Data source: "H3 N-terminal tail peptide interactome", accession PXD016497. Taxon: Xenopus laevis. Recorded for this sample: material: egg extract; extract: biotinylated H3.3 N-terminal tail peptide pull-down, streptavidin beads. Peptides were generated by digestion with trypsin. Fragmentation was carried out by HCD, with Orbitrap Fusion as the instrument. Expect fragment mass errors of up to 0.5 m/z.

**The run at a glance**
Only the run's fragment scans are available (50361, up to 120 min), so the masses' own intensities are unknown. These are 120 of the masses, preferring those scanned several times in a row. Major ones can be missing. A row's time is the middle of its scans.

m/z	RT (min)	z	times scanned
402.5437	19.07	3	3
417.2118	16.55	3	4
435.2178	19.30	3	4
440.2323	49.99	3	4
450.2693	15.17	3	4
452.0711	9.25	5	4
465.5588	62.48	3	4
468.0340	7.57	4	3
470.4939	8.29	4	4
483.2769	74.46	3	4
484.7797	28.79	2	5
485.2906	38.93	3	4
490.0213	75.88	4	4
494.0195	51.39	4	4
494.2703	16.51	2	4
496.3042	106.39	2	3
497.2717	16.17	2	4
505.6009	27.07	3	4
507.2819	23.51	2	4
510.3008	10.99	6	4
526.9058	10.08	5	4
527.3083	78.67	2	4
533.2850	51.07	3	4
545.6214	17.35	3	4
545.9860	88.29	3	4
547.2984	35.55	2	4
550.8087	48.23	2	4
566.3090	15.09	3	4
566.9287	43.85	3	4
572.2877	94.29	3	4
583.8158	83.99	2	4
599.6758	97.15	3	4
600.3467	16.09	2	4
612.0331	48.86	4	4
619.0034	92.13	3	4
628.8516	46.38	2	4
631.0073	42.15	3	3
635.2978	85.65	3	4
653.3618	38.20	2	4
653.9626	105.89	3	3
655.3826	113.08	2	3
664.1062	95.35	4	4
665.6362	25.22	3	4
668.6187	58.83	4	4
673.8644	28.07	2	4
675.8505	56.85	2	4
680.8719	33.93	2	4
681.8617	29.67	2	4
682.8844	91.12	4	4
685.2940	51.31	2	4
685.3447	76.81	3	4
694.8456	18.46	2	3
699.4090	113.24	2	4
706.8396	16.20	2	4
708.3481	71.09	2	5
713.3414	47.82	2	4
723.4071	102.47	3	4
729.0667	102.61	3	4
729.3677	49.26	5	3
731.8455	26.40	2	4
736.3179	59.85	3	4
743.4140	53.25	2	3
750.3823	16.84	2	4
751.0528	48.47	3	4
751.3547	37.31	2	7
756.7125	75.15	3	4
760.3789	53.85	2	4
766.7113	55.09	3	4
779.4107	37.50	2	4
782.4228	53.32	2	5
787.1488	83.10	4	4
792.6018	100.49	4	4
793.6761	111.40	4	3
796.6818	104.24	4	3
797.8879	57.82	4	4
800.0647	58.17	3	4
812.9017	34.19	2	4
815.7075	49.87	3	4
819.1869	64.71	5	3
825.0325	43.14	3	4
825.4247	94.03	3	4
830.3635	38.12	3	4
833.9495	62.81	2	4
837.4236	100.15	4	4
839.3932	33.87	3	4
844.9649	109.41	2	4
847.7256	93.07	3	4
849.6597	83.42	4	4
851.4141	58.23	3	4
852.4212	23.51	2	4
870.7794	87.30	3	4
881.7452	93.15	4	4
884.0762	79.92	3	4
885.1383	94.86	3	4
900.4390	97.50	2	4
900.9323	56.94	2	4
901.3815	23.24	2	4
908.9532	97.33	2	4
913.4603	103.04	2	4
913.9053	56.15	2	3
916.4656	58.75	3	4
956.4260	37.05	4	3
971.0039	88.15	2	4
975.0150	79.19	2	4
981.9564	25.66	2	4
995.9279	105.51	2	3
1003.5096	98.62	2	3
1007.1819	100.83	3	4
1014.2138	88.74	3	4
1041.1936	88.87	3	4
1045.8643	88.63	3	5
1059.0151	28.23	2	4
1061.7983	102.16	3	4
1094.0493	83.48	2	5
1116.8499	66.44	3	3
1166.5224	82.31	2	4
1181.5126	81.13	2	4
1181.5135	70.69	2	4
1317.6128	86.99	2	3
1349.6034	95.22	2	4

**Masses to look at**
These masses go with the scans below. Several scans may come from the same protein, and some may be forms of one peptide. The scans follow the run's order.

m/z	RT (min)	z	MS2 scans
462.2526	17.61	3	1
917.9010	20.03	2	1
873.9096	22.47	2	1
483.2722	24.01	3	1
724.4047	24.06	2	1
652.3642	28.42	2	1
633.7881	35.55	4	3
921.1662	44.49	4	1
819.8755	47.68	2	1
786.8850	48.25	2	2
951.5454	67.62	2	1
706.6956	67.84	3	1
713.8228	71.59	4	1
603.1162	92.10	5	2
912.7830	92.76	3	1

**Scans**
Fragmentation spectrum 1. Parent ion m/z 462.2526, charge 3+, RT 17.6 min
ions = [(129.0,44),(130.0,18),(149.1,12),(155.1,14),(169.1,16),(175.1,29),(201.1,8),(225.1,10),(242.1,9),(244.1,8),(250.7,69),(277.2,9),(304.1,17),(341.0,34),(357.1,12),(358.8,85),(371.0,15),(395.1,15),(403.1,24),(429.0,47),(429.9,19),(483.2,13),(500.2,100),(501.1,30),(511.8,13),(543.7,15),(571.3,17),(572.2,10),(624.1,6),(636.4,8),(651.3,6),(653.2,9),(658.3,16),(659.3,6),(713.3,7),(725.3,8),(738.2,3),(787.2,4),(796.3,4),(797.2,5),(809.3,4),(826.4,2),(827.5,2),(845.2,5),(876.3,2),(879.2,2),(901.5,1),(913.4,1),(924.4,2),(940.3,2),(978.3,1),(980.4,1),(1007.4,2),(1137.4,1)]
Match: LKELNESAPVER
Confidence in the match: secure, 99%
Lower-ranked matches: -
Protein: Phospholipase A-2-activating protein (plaa.L, Q08B76)
Identified fragments: y1 +R 175.1, y2 +E 304.1, y3 +V 403.1, y4 +P 500.2, y4++ 250.7, y5 +A 571.3, y6 +S 658.3, y7 +E 787.2, y11++ 636.4, b2 +LK 242.1, b3 +E 371.0, b2-NH3 225.1, b7-H2O 796.3, y4 13C 501.1, y6 13C 659.3

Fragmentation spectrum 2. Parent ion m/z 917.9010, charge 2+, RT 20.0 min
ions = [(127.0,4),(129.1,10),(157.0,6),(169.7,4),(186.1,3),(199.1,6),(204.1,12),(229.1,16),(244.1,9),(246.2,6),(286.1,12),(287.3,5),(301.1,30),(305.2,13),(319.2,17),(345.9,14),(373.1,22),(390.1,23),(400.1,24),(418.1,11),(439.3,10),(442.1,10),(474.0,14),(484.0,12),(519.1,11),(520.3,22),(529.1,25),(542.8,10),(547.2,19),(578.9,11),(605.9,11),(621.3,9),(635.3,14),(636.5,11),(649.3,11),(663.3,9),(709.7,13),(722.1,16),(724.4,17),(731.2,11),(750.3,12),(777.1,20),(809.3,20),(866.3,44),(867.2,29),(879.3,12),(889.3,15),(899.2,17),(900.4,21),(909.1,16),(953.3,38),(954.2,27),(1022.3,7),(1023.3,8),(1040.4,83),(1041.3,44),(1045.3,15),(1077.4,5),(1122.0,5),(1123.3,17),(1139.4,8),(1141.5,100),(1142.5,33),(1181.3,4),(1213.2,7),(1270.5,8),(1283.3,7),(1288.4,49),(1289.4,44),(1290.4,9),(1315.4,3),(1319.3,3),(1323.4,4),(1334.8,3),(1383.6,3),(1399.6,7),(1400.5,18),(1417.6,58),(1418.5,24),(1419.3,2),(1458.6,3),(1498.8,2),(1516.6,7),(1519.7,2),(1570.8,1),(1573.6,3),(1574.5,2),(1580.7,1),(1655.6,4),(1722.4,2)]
Match: SSSGVEFTSSGSSNTDTGK
Confidence in the match: secure, 99%
Lower-ranked matches: -
Protein: Non-selective voltage-gated ion channel VDAC3 (vdac3.L, A0A8J0URE2)
Identified fragments: y2 +GK 204.1, y3 +T 305.2, y6 +NTD 635.3, y7 +S 722.1, y8 +S 809.3, y9 +G 866.3, y10 +S 953.3, y11 +S 1040.4, y12 +T 1141.5, y13 +F 1288.4, y14 +E 1417.6, y15 +V 1516.6, y16 +G 1573.6, b4 319.2, b5 +V 418.1, b6 +E 547.2, y1-H2O 129.1, y2-H2O 186.1, y11-H2O 1022.3, y11-NH3 1023.3, y12-H2O 1123.3, y13-H2O 1270.5, y14-H2O 1399.6, y14-NH3 1400.5, b2-H2O 157.0, b3-H2O 244.1, b4-H2O 301.1, b5-H2O 400.1, b6-H2O 529.1, b8-H2O 777.1, a5 390.1, a6 519.1, precursor-H2O++ 909.1, y9 13C 867.2, y10 13C 954.2, y11 13C 1041.3, y12 13C 1142.5, y13 13C 1289.4, y14 13C 1418.5, y16 13C 1574.5

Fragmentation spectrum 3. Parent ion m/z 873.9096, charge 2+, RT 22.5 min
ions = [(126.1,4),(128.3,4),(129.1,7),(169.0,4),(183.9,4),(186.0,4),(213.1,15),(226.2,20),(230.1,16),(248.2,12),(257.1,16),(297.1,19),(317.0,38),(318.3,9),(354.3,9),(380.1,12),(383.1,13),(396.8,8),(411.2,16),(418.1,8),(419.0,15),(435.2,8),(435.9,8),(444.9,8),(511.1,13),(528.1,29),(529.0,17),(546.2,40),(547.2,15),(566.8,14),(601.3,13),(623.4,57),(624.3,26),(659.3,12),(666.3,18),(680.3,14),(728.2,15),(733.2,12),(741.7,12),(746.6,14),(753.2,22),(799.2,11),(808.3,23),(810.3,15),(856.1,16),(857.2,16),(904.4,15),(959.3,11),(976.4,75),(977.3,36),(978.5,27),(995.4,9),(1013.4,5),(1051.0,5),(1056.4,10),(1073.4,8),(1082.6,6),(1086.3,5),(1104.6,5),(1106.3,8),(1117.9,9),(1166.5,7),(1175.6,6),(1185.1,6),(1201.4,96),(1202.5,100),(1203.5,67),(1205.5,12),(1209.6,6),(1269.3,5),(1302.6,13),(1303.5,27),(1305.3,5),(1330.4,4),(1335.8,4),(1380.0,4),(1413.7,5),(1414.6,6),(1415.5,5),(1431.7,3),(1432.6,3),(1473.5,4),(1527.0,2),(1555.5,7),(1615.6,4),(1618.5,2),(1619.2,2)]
Match: MGQQTPQPAGQPDYTK
Confidence in the match: secure, 99%
Lower-ranked matches: -
Protein: KH-type splicing regulatory protein S homeolog isoform X1 (khsrp.S, A0A8J0U2Y3)
Identified fragments: y2 +TK 248.2, y3 +Y 411.2, y5 +PD 623.4, y7 +GQ 808.3, y9 +PA 976.4, y10 +Q 1104.6, y11 +P 1201.4, y11++ 601.3, y12 +T 1302.6, y15 +GQQ 1615.6, b3 +MGQ 317.0, b5 +QT 546.2, y1-H2O 129.1, y2-H2O 230.1, y9-NH3 959.3, y13-NH3 1413.7, b5-H2O 528.1, b7-H2O 753.2, b5 13C 547.2, y5 13C 624.3, y9 13C 977.3

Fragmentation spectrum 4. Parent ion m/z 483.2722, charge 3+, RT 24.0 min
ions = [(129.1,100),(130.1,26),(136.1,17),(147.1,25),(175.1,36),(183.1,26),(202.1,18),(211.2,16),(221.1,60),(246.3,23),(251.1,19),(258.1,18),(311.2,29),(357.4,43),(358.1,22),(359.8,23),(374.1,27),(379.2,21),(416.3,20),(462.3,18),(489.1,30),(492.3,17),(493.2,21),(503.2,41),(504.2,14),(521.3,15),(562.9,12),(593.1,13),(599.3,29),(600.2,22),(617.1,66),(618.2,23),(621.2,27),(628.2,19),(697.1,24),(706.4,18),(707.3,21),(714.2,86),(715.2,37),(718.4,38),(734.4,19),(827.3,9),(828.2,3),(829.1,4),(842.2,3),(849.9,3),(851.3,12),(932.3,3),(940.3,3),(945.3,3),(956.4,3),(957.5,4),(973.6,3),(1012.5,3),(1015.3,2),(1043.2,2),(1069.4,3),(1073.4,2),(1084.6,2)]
Match: KIHIELPNEQAR
Confidence in the match: secure, 99%
Lower-ranked matches: -
Protein: 26S proteasome regulatory subunit 10B (psmc6.L, A0A1L8F9T2)
Identified fragments: y1 +R 175.1, y3 +QA 374.1, y4 +E 503.2, y5 +N 617.1, y6 +P 714.2, y6++ 357.4, y7 +L 827.3, y8 +E 956.4, y9 +I 1069.4, b3 +KIH 379.2, b4 +I 492.3, b5 +E 621.2, b5++ 311.2, b6 +L 734.4, b7++ +P 416.3, b8 +N 945.3, y5-H2O 599.3, y4 13C 504.2, y5 13C 618.2, y6 13C 715.2, y7 13C 828.2

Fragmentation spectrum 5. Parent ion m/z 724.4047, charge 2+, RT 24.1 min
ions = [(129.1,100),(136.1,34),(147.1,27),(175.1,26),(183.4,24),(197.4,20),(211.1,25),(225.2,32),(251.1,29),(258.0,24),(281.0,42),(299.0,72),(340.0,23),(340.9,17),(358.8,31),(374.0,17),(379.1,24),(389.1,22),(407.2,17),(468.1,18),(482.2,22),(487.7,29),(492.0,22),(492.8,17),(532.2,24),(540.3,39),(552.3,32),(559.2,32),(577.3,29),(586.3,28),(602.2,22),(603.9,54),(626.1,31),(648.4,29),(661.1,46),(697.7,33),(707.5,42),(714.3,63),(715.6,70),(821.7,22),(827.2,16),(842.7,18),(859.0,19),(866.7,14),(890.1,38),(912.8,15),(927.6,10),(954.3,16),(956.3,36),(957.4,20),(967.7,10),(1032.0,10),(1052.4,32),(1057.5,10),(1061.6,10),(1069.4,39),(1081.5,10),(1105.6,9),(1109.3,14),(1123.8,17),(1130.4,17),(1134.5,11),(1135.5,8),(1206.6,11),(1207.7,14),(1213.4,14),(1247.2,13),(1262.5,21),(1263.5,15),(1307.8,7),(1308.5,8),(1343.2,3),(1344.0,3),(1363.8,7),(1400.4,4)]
Same neutral mass as scan 4, in a different charge state and at about the same time. Shared peaks include scan 4's b3, y1, y3, y6, y7, y8 and y9.
Match: KIHIELPNEQAR
Confidence in the match: secure, 99%
Lower-ranked matches: -
Protein: 26S proteasome regulatory subunit 10B (psmc6.L, A0A1L8F9T2)
Identified fragments: y1 +R 175.1, y3 +QA 374.0, y6 +PNE 714.3, y7 +L 827.2, y8 +E 956.3, y9 +I 1069.4, y10 +H 1206.6, y10++ 603.9, b3 +KIH 379.1, b2-NH3 225.2, b8-H2O 927.6, b9-NH3 1057.5, precursor-H2O++ 715.6, y8 13C 957.4

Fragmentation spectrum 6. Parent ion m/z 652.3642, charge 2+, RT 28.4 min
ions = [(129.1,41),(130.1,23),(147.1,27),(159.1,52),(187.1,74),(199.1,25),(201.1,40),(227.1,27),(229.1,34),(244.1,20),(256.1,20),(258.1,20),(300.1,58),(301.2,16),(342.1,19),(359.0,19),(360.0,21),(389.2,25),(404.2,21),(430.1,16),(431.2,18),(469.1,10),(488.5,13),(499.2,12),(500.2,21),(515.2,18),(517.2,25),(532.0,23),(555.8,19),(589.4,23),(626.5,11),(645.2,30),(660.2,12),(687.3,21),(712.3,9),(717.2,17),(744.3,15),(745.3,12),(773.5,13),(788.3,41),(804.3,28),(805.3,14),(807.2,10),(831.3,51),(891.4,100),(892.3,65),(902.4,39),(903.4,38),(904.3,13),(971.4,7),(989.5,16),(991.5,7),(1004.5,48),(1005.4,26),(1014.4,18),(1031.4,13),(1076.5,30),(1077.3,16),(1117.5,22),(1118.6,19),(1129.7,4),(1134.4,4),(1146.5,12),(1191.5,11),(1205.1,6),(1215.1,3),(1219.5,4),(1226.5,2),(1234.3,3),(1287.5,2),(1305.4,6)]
Match: SVILSSQSAANVK
Confidence in the match: secure, 99%
Lower-ranked matches: -
Protein: Calcineurin-binding protein cabin-1 (cabin1.L, A0A1L8I0F0)
Identified fragments: y1 +K 147.1, y4 +ANV 431.2, y6 +SA 589.4, y7 +Q 717.2, y8 +S 804.3, y9 +S 891.4, y10 +L 1004.5, y11 +I 1117.5, b2 +SV 187.1, b3 +I 300.1, b5 +LS 500.2, y1-H2O 129.1, y2-NH3 229.1, y3-H2O 342.1, a2 159.1, a12 1129.7, y8 13C 805.3, y9 13C 892.3, y10 13C 1005.4, y11 13C 1118.6

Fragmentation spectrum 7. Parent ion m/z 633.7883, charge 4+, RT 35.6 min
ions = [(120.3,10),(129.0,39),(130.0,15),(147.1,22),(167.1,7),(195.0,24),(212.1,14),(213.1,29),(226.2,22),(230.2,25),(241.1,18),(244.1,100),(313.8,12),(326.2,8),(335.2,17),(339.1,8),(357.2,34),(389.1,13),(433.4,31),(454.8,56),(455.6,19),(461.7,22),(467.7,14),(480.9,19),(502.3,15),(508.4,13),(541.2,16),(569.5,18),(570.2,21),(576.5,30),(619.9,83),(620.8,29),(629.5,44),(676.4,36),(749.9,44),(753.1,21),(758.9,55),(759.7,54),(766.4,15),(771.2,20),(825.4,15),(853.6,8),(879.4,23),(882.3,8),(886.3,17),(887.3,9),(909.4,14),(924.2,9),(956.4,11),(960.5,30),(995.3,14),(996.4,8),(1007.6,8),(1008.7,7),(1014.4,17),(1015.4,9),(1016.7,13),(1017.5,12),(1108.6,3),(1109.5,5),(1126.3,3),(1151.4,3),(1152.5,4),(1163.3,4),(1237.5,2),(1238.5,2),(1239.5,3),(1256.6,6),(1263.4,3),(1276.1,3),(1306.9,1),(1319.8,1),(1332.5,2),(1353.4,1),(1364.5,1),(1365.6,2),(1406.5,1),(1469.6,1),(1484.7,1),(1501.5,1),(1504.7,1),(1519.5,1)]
Match: EVKELYCYFCCHSNVEVHTTK
Confidence in the match: probable, 95%
Lower-ranked matches: -
Protein: Glycosyltransferase family 92 protein (XB5947713.L, A0A1L8F5Z1)
Identified fragments: y1 +K 147.1, y9 1014.4, y10 +H 1151.4, y10++ 576.5, y13 +FCC 1504.7, y13++ 753.1, y13+++ 502.3, y15++ +CY 886.3, y19++ 1152.5, b3 +EVK 357.2, b7++ 433.4, y1-H2O 129.0, y2-H2O 230.2, y8-H2O 909.4, y11-NH3 1237.5, y14-H2O++ 825.4, b3-H2O 339.1, b4++ or y4++ 244.1, precursor-H2O++++ 629.5, F immonium 120.3, y9 13C 1015.4, y11-NH3 13C 1238.5

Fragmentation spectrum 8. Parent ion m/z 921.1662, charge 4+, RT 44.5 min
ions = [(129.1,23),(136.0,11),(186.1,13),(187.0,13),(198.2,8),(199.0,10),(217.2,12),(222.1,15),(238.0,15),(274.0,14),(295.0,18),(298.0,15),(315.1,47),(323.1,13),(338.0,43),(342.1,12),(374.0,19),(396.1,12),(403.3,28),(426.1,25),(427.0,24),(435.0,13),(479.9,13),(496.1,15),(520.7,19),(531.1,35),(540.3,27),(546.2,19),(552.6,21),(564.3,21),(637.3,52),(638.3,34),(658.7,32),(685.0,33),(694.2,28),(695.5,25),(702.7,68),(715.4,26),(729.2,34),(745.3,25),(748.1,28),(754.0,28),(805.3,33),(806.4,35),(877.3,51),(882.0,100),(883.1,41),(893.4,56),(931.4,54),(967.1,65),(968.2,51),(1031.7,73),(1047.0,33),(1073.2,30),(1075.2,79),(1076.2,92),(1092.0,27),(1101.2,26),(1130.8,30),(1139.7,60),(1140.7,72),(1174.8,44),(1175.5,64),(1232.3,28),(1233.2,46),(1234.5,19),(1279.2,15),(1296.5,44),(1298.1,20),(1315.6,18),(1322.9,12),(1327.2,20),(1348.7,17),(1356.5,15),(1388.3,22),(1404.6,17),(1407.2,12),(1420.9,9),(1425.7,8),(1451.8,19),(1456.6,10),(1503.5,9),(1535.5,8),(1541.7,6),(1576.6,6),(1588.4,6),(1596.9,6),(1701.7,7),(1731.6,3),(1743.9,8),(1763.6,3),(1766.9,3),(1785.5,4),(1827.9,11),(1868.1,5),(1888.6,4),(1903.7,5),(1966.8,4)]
Match: QGEESGSAQDTENAESEAVGEFHEEKTPAPPQPAK
Confidence in the match: secure, 99%
Lower-ranked matches: -
Protein: LOC446286 protein (mtdh.S, Q4QR19)
Identified fragments: y4++ 222.1, y5 +P 540.3, y6 +P 637.3, y8 +PA 805.3, y8++ 403.3, y13++ 715.4, y16++ +GEF 882.0, y17++ +V 931.4, y18++ +A 967.1, y19++ +E 1031.7, y20++ +S 1075.2, y21++ +E 1139.7, y22++ +A 1175.5, y23++ +N 1232.3, y24++ +E 1296.5, b2 +QG 186.1, b5 +EES 531.1, y1-H2O 129.1, b8-NH3 729.2, b11-NH3 1073.2, b17-H2O 1731.6, b3-NH3 or y3-NH3 298.0, y3 or b3 315.1, b4-H2O or y4-NH3 426.1, b25-H2O++ or b13-H2O 1315.6, b14 or y26++ 1404.6

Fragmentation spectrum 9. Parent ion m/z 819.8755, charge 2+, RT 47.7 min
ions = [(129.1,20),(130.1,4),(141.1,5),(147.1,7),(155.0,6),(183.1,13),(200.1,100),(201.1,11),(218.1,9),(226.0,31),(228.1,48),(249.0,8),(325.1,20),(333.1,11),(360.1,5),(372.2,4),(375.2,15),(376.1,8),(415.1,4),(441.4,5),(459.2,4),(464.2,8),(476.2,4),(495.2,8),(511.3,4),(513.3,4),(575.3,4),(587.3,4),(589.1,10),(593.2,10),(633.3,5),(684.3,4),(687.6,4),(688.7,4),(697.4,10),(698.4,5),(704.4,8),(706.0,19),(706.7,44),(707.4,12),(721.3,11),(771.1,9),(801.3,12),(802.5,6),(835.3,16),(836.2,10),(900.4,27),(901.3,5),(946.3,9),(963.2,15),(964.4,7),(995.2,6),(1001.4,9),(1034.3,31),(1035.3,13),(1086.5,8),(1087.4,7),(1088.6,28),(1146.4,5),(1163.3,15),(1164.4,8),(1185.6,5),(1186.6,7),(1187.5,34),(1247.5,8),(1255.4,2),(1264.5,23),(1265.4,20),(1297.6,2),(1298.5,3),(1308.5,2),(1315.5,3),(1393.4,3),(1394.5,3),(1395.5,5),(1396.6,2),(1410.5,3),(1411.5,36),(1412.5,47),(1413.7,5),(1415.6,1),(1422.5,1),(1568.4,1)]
Match: NIFTEAQNQEMDAK
Confidence in the match: secure, 99%
Lower-ranked matches: -
Protein: Sulfotransferase (LOC443682, Q6GN52)
Identified fragments: y1 +K 147.1, y2 +A 218.1, y3 +D 333.1, y4 +M 464.2, y5 +E 593.2, y6 +Q 721.3, y7 +N 835.3, y8 +Q 963.2, y9 +A 1034.3, y10 +E 1163.3, y11 +T 1264.5, y12 +F 1411.5, y12++ 706.7, b2 +NI 228.1, b3 +F 375.2, b4 +T 476.2, y1-H2O 129.1, y5-H2O 575.3, y8-NH3 946.3, y10-NH3 1146.4, y11-NH3 1247.5, y12-NH3 1394.5, y12-H2O++ 697.4, b4-NH3 459.2, b5-H2O 587.3, b8-H2O 900.4, a2 200.1, y7 13C 836.2, y8 13C 964.4, y9 13C 1035.3, y10 13C 1164.4, y11 13C 1265.4

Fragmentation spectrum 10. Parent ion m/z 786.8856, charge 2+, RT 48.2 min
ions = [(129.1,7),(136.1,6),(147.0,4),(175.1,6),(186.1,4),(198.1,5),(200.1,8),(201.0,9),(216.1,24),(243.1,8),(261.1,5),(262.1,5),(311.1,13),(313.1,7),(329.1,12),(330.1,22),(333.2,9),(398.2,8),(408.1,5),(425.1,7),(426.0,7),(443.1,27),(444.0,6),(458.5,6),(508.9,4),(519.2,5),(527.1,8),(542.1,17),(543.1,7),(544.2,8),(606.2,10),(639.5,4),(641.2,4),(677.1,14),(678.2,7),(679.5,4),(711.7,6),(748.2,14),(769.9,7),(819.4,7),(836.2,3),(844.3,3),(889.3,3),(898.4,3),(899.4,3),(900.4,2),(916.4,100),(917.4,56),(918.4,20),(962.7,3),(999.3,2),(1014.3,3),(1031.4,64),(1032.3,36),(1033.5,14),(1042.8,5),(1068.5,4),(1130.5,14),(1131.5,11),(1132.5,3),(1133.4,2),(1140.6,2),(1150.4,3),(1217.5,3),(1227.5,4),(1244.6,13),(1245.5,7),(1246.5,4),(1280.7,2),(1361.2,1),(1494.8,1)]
Match: [Acetyl]-ASQNVDPAAASSVASR
Confidence in the match: secure, 99%
Lower-ranked matches: -
Protein: Ubiquitin-conjugating enzyme E2 C (ube2c, P56616)
Identified fragments: y1 +R 175.1, y2 +S 262.1, y3 +A 333.2, y5 +SV 519.2, y6 +S 606.2, y7 +A 677.1, y8 +A 748.2, y9 +A 819.4, y10 +P 916.4, y11 +D 1031.4, y12 +V 1130.5, y13 +N 1244.6, b2 +[Acetyl]-AS 201.0, b3 +Q 329.1, b4 +N 443.1, b5 +V 542.1, y10-H2O 898.4, y11-NH3 1014.3, y13-NH3 1227.5, b3-H2O 311.1, b4-H2O 425.1, b4 13C 444.0, b5 13C 543.1, y7 13C 678.2, y10 13C 917.4, y11 13C 1032.3, y12 13C 1131.5, y13 13C 1245.5

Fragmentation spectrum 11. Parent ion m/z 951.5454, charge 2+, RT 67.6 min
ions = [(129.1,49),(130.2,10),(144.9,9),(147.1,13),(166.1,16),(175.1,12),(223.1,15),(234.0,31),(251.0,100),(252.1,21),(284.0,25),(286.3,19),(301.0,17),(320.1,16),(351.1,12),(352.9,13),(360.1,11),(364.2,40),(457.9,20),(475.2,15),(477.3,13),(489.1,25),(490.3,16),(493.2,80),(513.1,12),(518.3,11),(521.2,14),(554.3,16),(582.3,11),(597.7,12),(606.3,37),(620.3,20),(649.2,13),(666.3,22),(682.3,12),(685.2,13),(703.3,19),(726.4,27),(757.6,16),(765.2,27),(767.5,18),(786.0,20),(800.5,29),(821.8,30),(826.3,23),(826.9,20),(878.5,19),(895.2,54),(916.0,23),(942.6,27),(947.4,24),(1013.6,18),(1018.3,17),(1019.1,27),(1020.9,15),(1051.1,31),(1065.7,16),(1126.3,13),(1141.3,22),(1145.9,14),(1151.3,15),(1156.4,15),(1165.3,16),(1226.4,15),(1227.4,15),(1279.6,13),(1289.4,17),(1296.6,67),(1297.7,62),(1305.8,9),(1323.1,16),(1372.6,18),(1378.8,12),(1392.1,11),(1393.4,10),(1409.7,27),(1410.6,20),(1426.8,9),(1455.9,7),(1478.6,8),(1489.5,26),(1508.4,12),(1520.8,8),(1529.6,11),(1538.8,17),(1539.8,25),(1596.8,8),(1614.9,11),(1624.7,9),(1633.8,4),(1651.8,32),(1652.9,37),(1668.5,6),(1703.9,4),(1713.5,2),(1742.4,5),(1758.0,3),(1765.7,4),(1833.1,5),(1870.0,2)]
Match: IHIELPNEQARLDILK
Confidence in the match: secure, 99%
Lower-ranked matches: -
Protein: 26S proteasome regulatory subunit 10B (psmc6.L, A0A1L8F9T2)
Identified fragments: y1 +K 147.1, y11 1296.6, y12 +L 1409.7, y13 +E 1538.8, y14 +I 1651.8, y15++ +H 895.2, b2 +IH 251.0, b3 +I 364.2, b4 +E 493.2, b5 +L 606.3, b6 +P 703.3, b13 1529.6, y1-H2O 129.1, y11-NH3 1279.6, y13-H2O 1520.8, y14-H2O 1633.8, b4-H2O 475.2, a2 223.1, precursor-H2O++ 942.6, y11 13C 1297.7, y12 13C 1410.6, y14 13C 1652.9

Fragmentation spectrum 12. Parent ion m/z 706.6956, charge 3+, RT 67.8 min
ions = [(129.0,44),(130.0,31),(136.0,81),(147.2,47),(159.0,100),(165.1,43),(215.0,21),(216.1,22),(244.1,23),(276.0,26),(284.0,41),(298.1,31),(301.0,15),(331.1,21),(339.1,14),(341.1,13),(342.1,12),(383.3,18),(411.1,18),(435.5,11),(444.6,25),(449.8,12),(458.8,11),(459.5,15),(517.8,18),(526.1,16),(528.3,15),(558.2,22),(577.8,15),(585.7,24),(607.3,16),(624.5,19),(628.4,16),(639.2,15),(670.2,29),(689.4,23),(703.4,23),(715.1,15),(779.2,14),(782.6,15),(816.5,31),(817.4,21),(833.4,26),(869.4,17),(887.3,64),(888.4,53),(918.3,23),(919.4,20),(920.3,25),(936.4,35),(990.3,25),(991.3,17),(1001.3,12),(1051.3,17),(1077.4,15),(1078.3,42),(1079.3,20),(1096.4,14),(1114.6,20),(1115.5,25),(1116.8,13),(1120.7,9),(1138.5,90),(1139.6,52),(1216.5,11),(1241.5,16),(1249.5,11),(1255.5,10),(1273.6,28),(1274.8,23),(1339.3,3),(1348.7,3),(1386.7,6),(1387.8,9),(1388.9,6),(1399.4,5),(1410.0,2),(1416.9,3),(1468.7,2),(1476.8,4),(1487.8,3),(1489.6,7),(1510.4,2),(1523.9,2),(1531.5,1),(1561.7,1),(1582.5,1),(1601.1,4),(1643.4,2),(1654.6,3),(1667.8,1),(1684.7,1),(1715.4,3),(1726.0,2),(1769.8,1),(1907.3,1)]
Match: WNTDNTLGTEVALEDKLAK
Confidence in the match: secure, 99%
Lower-ranked matches: -
Protein: Non-selective voltage-gated ion channel VDAC3 (vdac3.L, A0A8J0URE2)
Identified fragments: y1 +K 147.2, y3 +LA 331.1, y6 +EDK 703.4, y7 +L 816.5, y8 +A 887.3, y10 +EV 1115.5, y10++ 558.2, y11 +T 1216.5, y12 +G 1273.6, y13 +L 1386.7, y14 +T 1487.8, b2 +WN 301.0, y1-H2O 129.0, y8-H2O 869.4, y12-H2O++ 628.4, b2-NH3 284.0, b16-H2O 1769.8, W immonium 159.0, y7 13C 817.4

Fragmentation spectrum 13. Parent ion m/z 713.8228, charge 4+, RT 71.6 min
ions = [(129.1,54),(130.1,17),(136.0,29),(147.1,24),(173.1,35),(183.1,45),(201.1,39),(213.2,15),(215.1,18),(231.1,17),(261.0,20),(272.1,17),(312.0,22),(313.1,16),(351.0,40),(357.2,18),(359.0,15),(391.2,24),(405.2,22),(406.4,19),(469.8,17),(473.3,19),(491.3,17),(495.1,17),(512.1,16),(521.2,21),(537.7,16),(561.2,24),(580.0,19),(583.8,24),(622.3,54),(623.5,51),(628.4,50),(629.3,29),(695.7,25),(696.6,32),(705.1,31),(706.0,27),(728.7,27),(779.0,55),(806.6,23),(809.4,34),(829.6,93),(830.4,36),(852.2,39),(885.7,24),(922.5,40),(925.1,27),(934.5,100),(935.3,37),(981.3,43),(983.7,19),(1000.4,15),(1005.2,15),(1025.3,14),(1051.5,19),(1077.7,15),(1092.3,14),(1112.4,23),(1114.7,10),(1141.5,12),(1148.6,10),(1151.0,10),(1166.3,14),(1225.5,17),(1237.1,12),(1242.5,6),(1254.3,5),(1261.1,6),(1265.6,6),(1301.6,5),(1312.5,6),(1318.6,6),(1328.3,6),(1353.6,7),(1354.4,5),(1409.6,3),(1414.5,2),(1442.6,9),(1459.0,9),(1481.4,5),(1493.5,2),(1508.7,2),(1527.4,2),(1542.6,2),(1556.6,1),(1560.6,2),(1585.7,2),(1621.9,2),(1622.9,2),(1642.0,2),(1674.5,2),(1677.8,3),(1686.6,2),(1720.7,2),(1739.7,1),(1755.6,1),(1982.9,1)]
Match: HKGDEEILEDNEAEEMETETGLFGK with an M+2 precursor
Confidence in the match: secure, 99%
Lower-ranked matches: -
Protein: Spliceosome associated factor 3, U4/U6 recycling protein (sart3.L, A0A974I575)
Identified fragments: y1 +K 147.1, y3 +FG 351.0, y5 +GL 521.2, y5++ 261.0, y6 +T 622.3, y8 +TE 852.2, y9 +E 981.3, y9++ 491.3, y10 +M 1112.4, y19++ 1077.7, b7 809.4, b7++ 405.2, b8 +L 922.5, b9 +E 1051.5, b10 +D 1166.3, b10++ 583.8, b12 +NE 1409.6, b12++ 705.1, y1-H2O 129.1, y12-NH3 1353.6, b10-H2O 1148.6, y12-NH3 13C 1354.4

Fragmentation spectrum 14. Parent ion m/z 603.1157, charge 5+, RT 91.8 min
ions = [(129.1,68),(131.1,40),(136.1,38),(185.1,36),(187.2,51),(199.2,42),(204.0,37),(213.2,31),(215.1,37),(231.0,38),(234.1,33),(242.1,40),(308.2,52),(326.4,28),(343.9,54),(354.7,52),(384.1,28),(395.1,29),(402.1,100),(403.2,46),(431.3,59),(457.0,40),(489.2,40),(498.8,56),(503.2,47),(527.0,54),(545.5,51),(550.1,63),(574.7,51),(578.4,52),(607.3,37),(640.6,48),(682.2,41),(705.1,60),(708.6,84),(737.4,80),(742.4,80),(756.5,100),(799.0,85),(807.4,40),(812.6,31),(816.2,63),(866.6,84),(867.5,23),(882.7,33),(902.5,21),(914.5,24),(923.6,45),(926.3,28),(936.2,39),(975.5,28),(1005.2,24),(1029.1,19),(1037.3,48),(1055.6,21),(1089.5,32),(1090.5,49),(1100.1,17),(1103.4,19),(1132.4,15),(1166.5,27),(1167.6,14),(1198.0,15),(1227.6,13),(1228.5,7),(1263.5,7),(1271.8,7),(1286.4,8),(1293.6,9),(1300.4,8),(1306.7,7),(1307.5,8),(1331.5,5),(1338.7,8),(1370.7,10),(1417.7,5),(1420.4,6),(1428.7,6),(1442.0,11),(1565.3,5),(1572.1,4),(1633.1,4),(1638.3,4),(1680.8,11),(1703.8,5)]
Match: no reliable match

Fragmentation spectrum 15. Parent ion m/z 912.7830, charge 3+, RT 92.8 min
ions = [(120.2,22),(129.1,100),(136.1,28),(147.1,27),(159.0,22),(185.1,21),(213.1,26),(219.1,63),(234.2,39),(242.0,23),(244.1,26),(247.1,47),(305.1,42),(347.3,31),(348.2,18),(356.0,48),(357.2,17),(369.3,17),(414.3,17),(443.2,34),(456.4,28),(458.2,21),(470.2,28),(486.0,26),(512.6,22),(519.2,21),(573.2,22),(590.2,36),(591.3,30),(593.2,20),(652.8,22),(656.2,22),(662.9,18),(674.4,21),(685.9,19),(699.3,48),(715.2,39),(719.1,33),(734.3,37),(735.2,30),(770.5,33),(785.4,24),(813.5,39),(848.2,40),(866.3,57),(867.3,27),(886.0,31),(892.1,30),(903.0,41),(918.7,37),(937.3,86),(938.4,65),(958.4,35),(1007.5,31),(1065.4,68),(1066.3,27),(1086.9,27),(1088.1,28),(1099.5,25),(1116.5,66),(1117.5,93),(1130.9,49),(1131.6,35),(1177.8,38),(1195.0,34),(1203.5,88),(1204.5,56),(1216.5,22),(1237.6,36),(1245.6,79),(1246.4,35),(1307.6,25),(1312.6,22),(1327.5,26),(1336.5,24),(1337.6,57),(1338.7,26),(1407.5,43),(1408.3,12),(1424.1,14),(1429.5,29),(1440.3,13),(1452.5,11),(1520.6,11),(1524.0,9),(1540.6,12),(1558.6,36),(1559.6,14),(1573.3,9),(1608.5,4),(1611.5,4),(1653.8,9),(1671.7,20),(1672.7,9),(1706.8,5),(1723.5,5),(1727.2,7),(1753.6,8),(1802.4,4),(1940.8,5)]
Match: VFTESPDRIASPEEIQAFENELSK
Confidence in the match: secure, 99%
Lower-ranked matches: -
Protein: Phospholipase A-2-activating protein (plaa.L, Q08B76)
Identified fragments: y1 +K 147.1, y2 +S 234.2, y3 +L 347.3, y5 +NE 590.2, y7 +FE 866.3, y8 +A 937.3, y9 +Q 1065.4, y11 +EI 1307.6, y16++ 903.0, y19++ +PDR 1086.9, y21++ +ES 1195.0, y22++ +T 1245.6, b2 +VF 247.1, b10 1116.5, b11 +S 1203.5, b13 +PE 1429.5, b13++ 715.2, b14 +E 1558.6, b15 +I 1671.7, y1-H2O 129.1, y4-H2O 458.2, y5-NH3 573.2, b10-NH3 1099.5, b14-H2O 1540.6, b15-H2O 1653.8, a2 219.1, y6 or y12++ 719.1, b20++ or y20++ 1130.9, y7 13C 867.3, y8 13C 938.4, y9 13C 1066.3, b11 13C 1204.5, b14 13C 1559.6, b15 13C 1672.7

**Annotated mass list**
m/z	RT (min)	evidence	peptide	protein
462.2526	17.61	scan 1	LKELNESAPVER	plaa.L
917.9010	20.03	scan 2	SSSGVEFTSSGSSNTDTGK	vdac3.L
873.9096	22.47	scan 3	MGQQTPQPAGQPDYTK	khsrp.S
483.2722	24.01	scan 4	KIHIELPNEQAR	psmc6.L
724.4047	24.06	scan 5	KIHIELPNEQAR	psmc6.L
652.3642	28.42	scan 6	SVILSSQSAANVK	cabin1.L
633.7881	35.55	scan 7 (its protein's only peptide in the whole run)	EVKELYCYFCCHSNVEVHTTK	Glycosyltransferase family 92 protein (A0A1L8F5Z1) (rests on one peptide)
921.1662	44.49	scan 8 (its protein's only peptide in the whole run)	QGEESGSAQDTENAESEAVGEFHEEKTPAPPQPAK	mtdh.S (rests on one peptide)
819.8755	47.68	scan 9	NIFTEAQNQEMDAK	Sulfotransferase (Q6GN52)
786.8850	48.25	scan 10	[Acetyl]-ASQNVDPAAASSVASR	ube2c
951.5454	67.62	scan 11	IHIELPNEQARLDILK	psmc6.L
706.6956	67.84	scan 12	WNTDNTLGTEVALEDKLAK	vdac3.L
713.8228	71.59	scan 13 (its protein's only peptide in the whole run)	HKGDEEILEDNEAEEMETETGLFGK with an M+2 precursor	sart3.L (rests on one peptide)
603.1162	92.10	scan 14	unassigned	-
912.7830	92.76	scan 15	VFTESPDRIASPEEIQAFENELSK	plaa.L

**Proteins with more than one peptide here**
- Scans 1 and 15: 2 peptides of Phospholipase A-2-activating protein (plaa.L, Q08B76). These scans cover residues 302-325 and 559-570 of its 799 residues.
- Scans 2 and 12: 2 peptides of Non-selective voltage-gated ion channel VDAC3 (vdac3.L, A0A8J0URE2). These scans cover residues 51-69 and 91-109 of its 299 residues.
- Scans 4, 5 and 11: 2 peptides of 26S proteasome regulatory subunit 10B (psmc6.L, A0A1L8F9T2). These scans cover residues 312-328 of its 403 residues.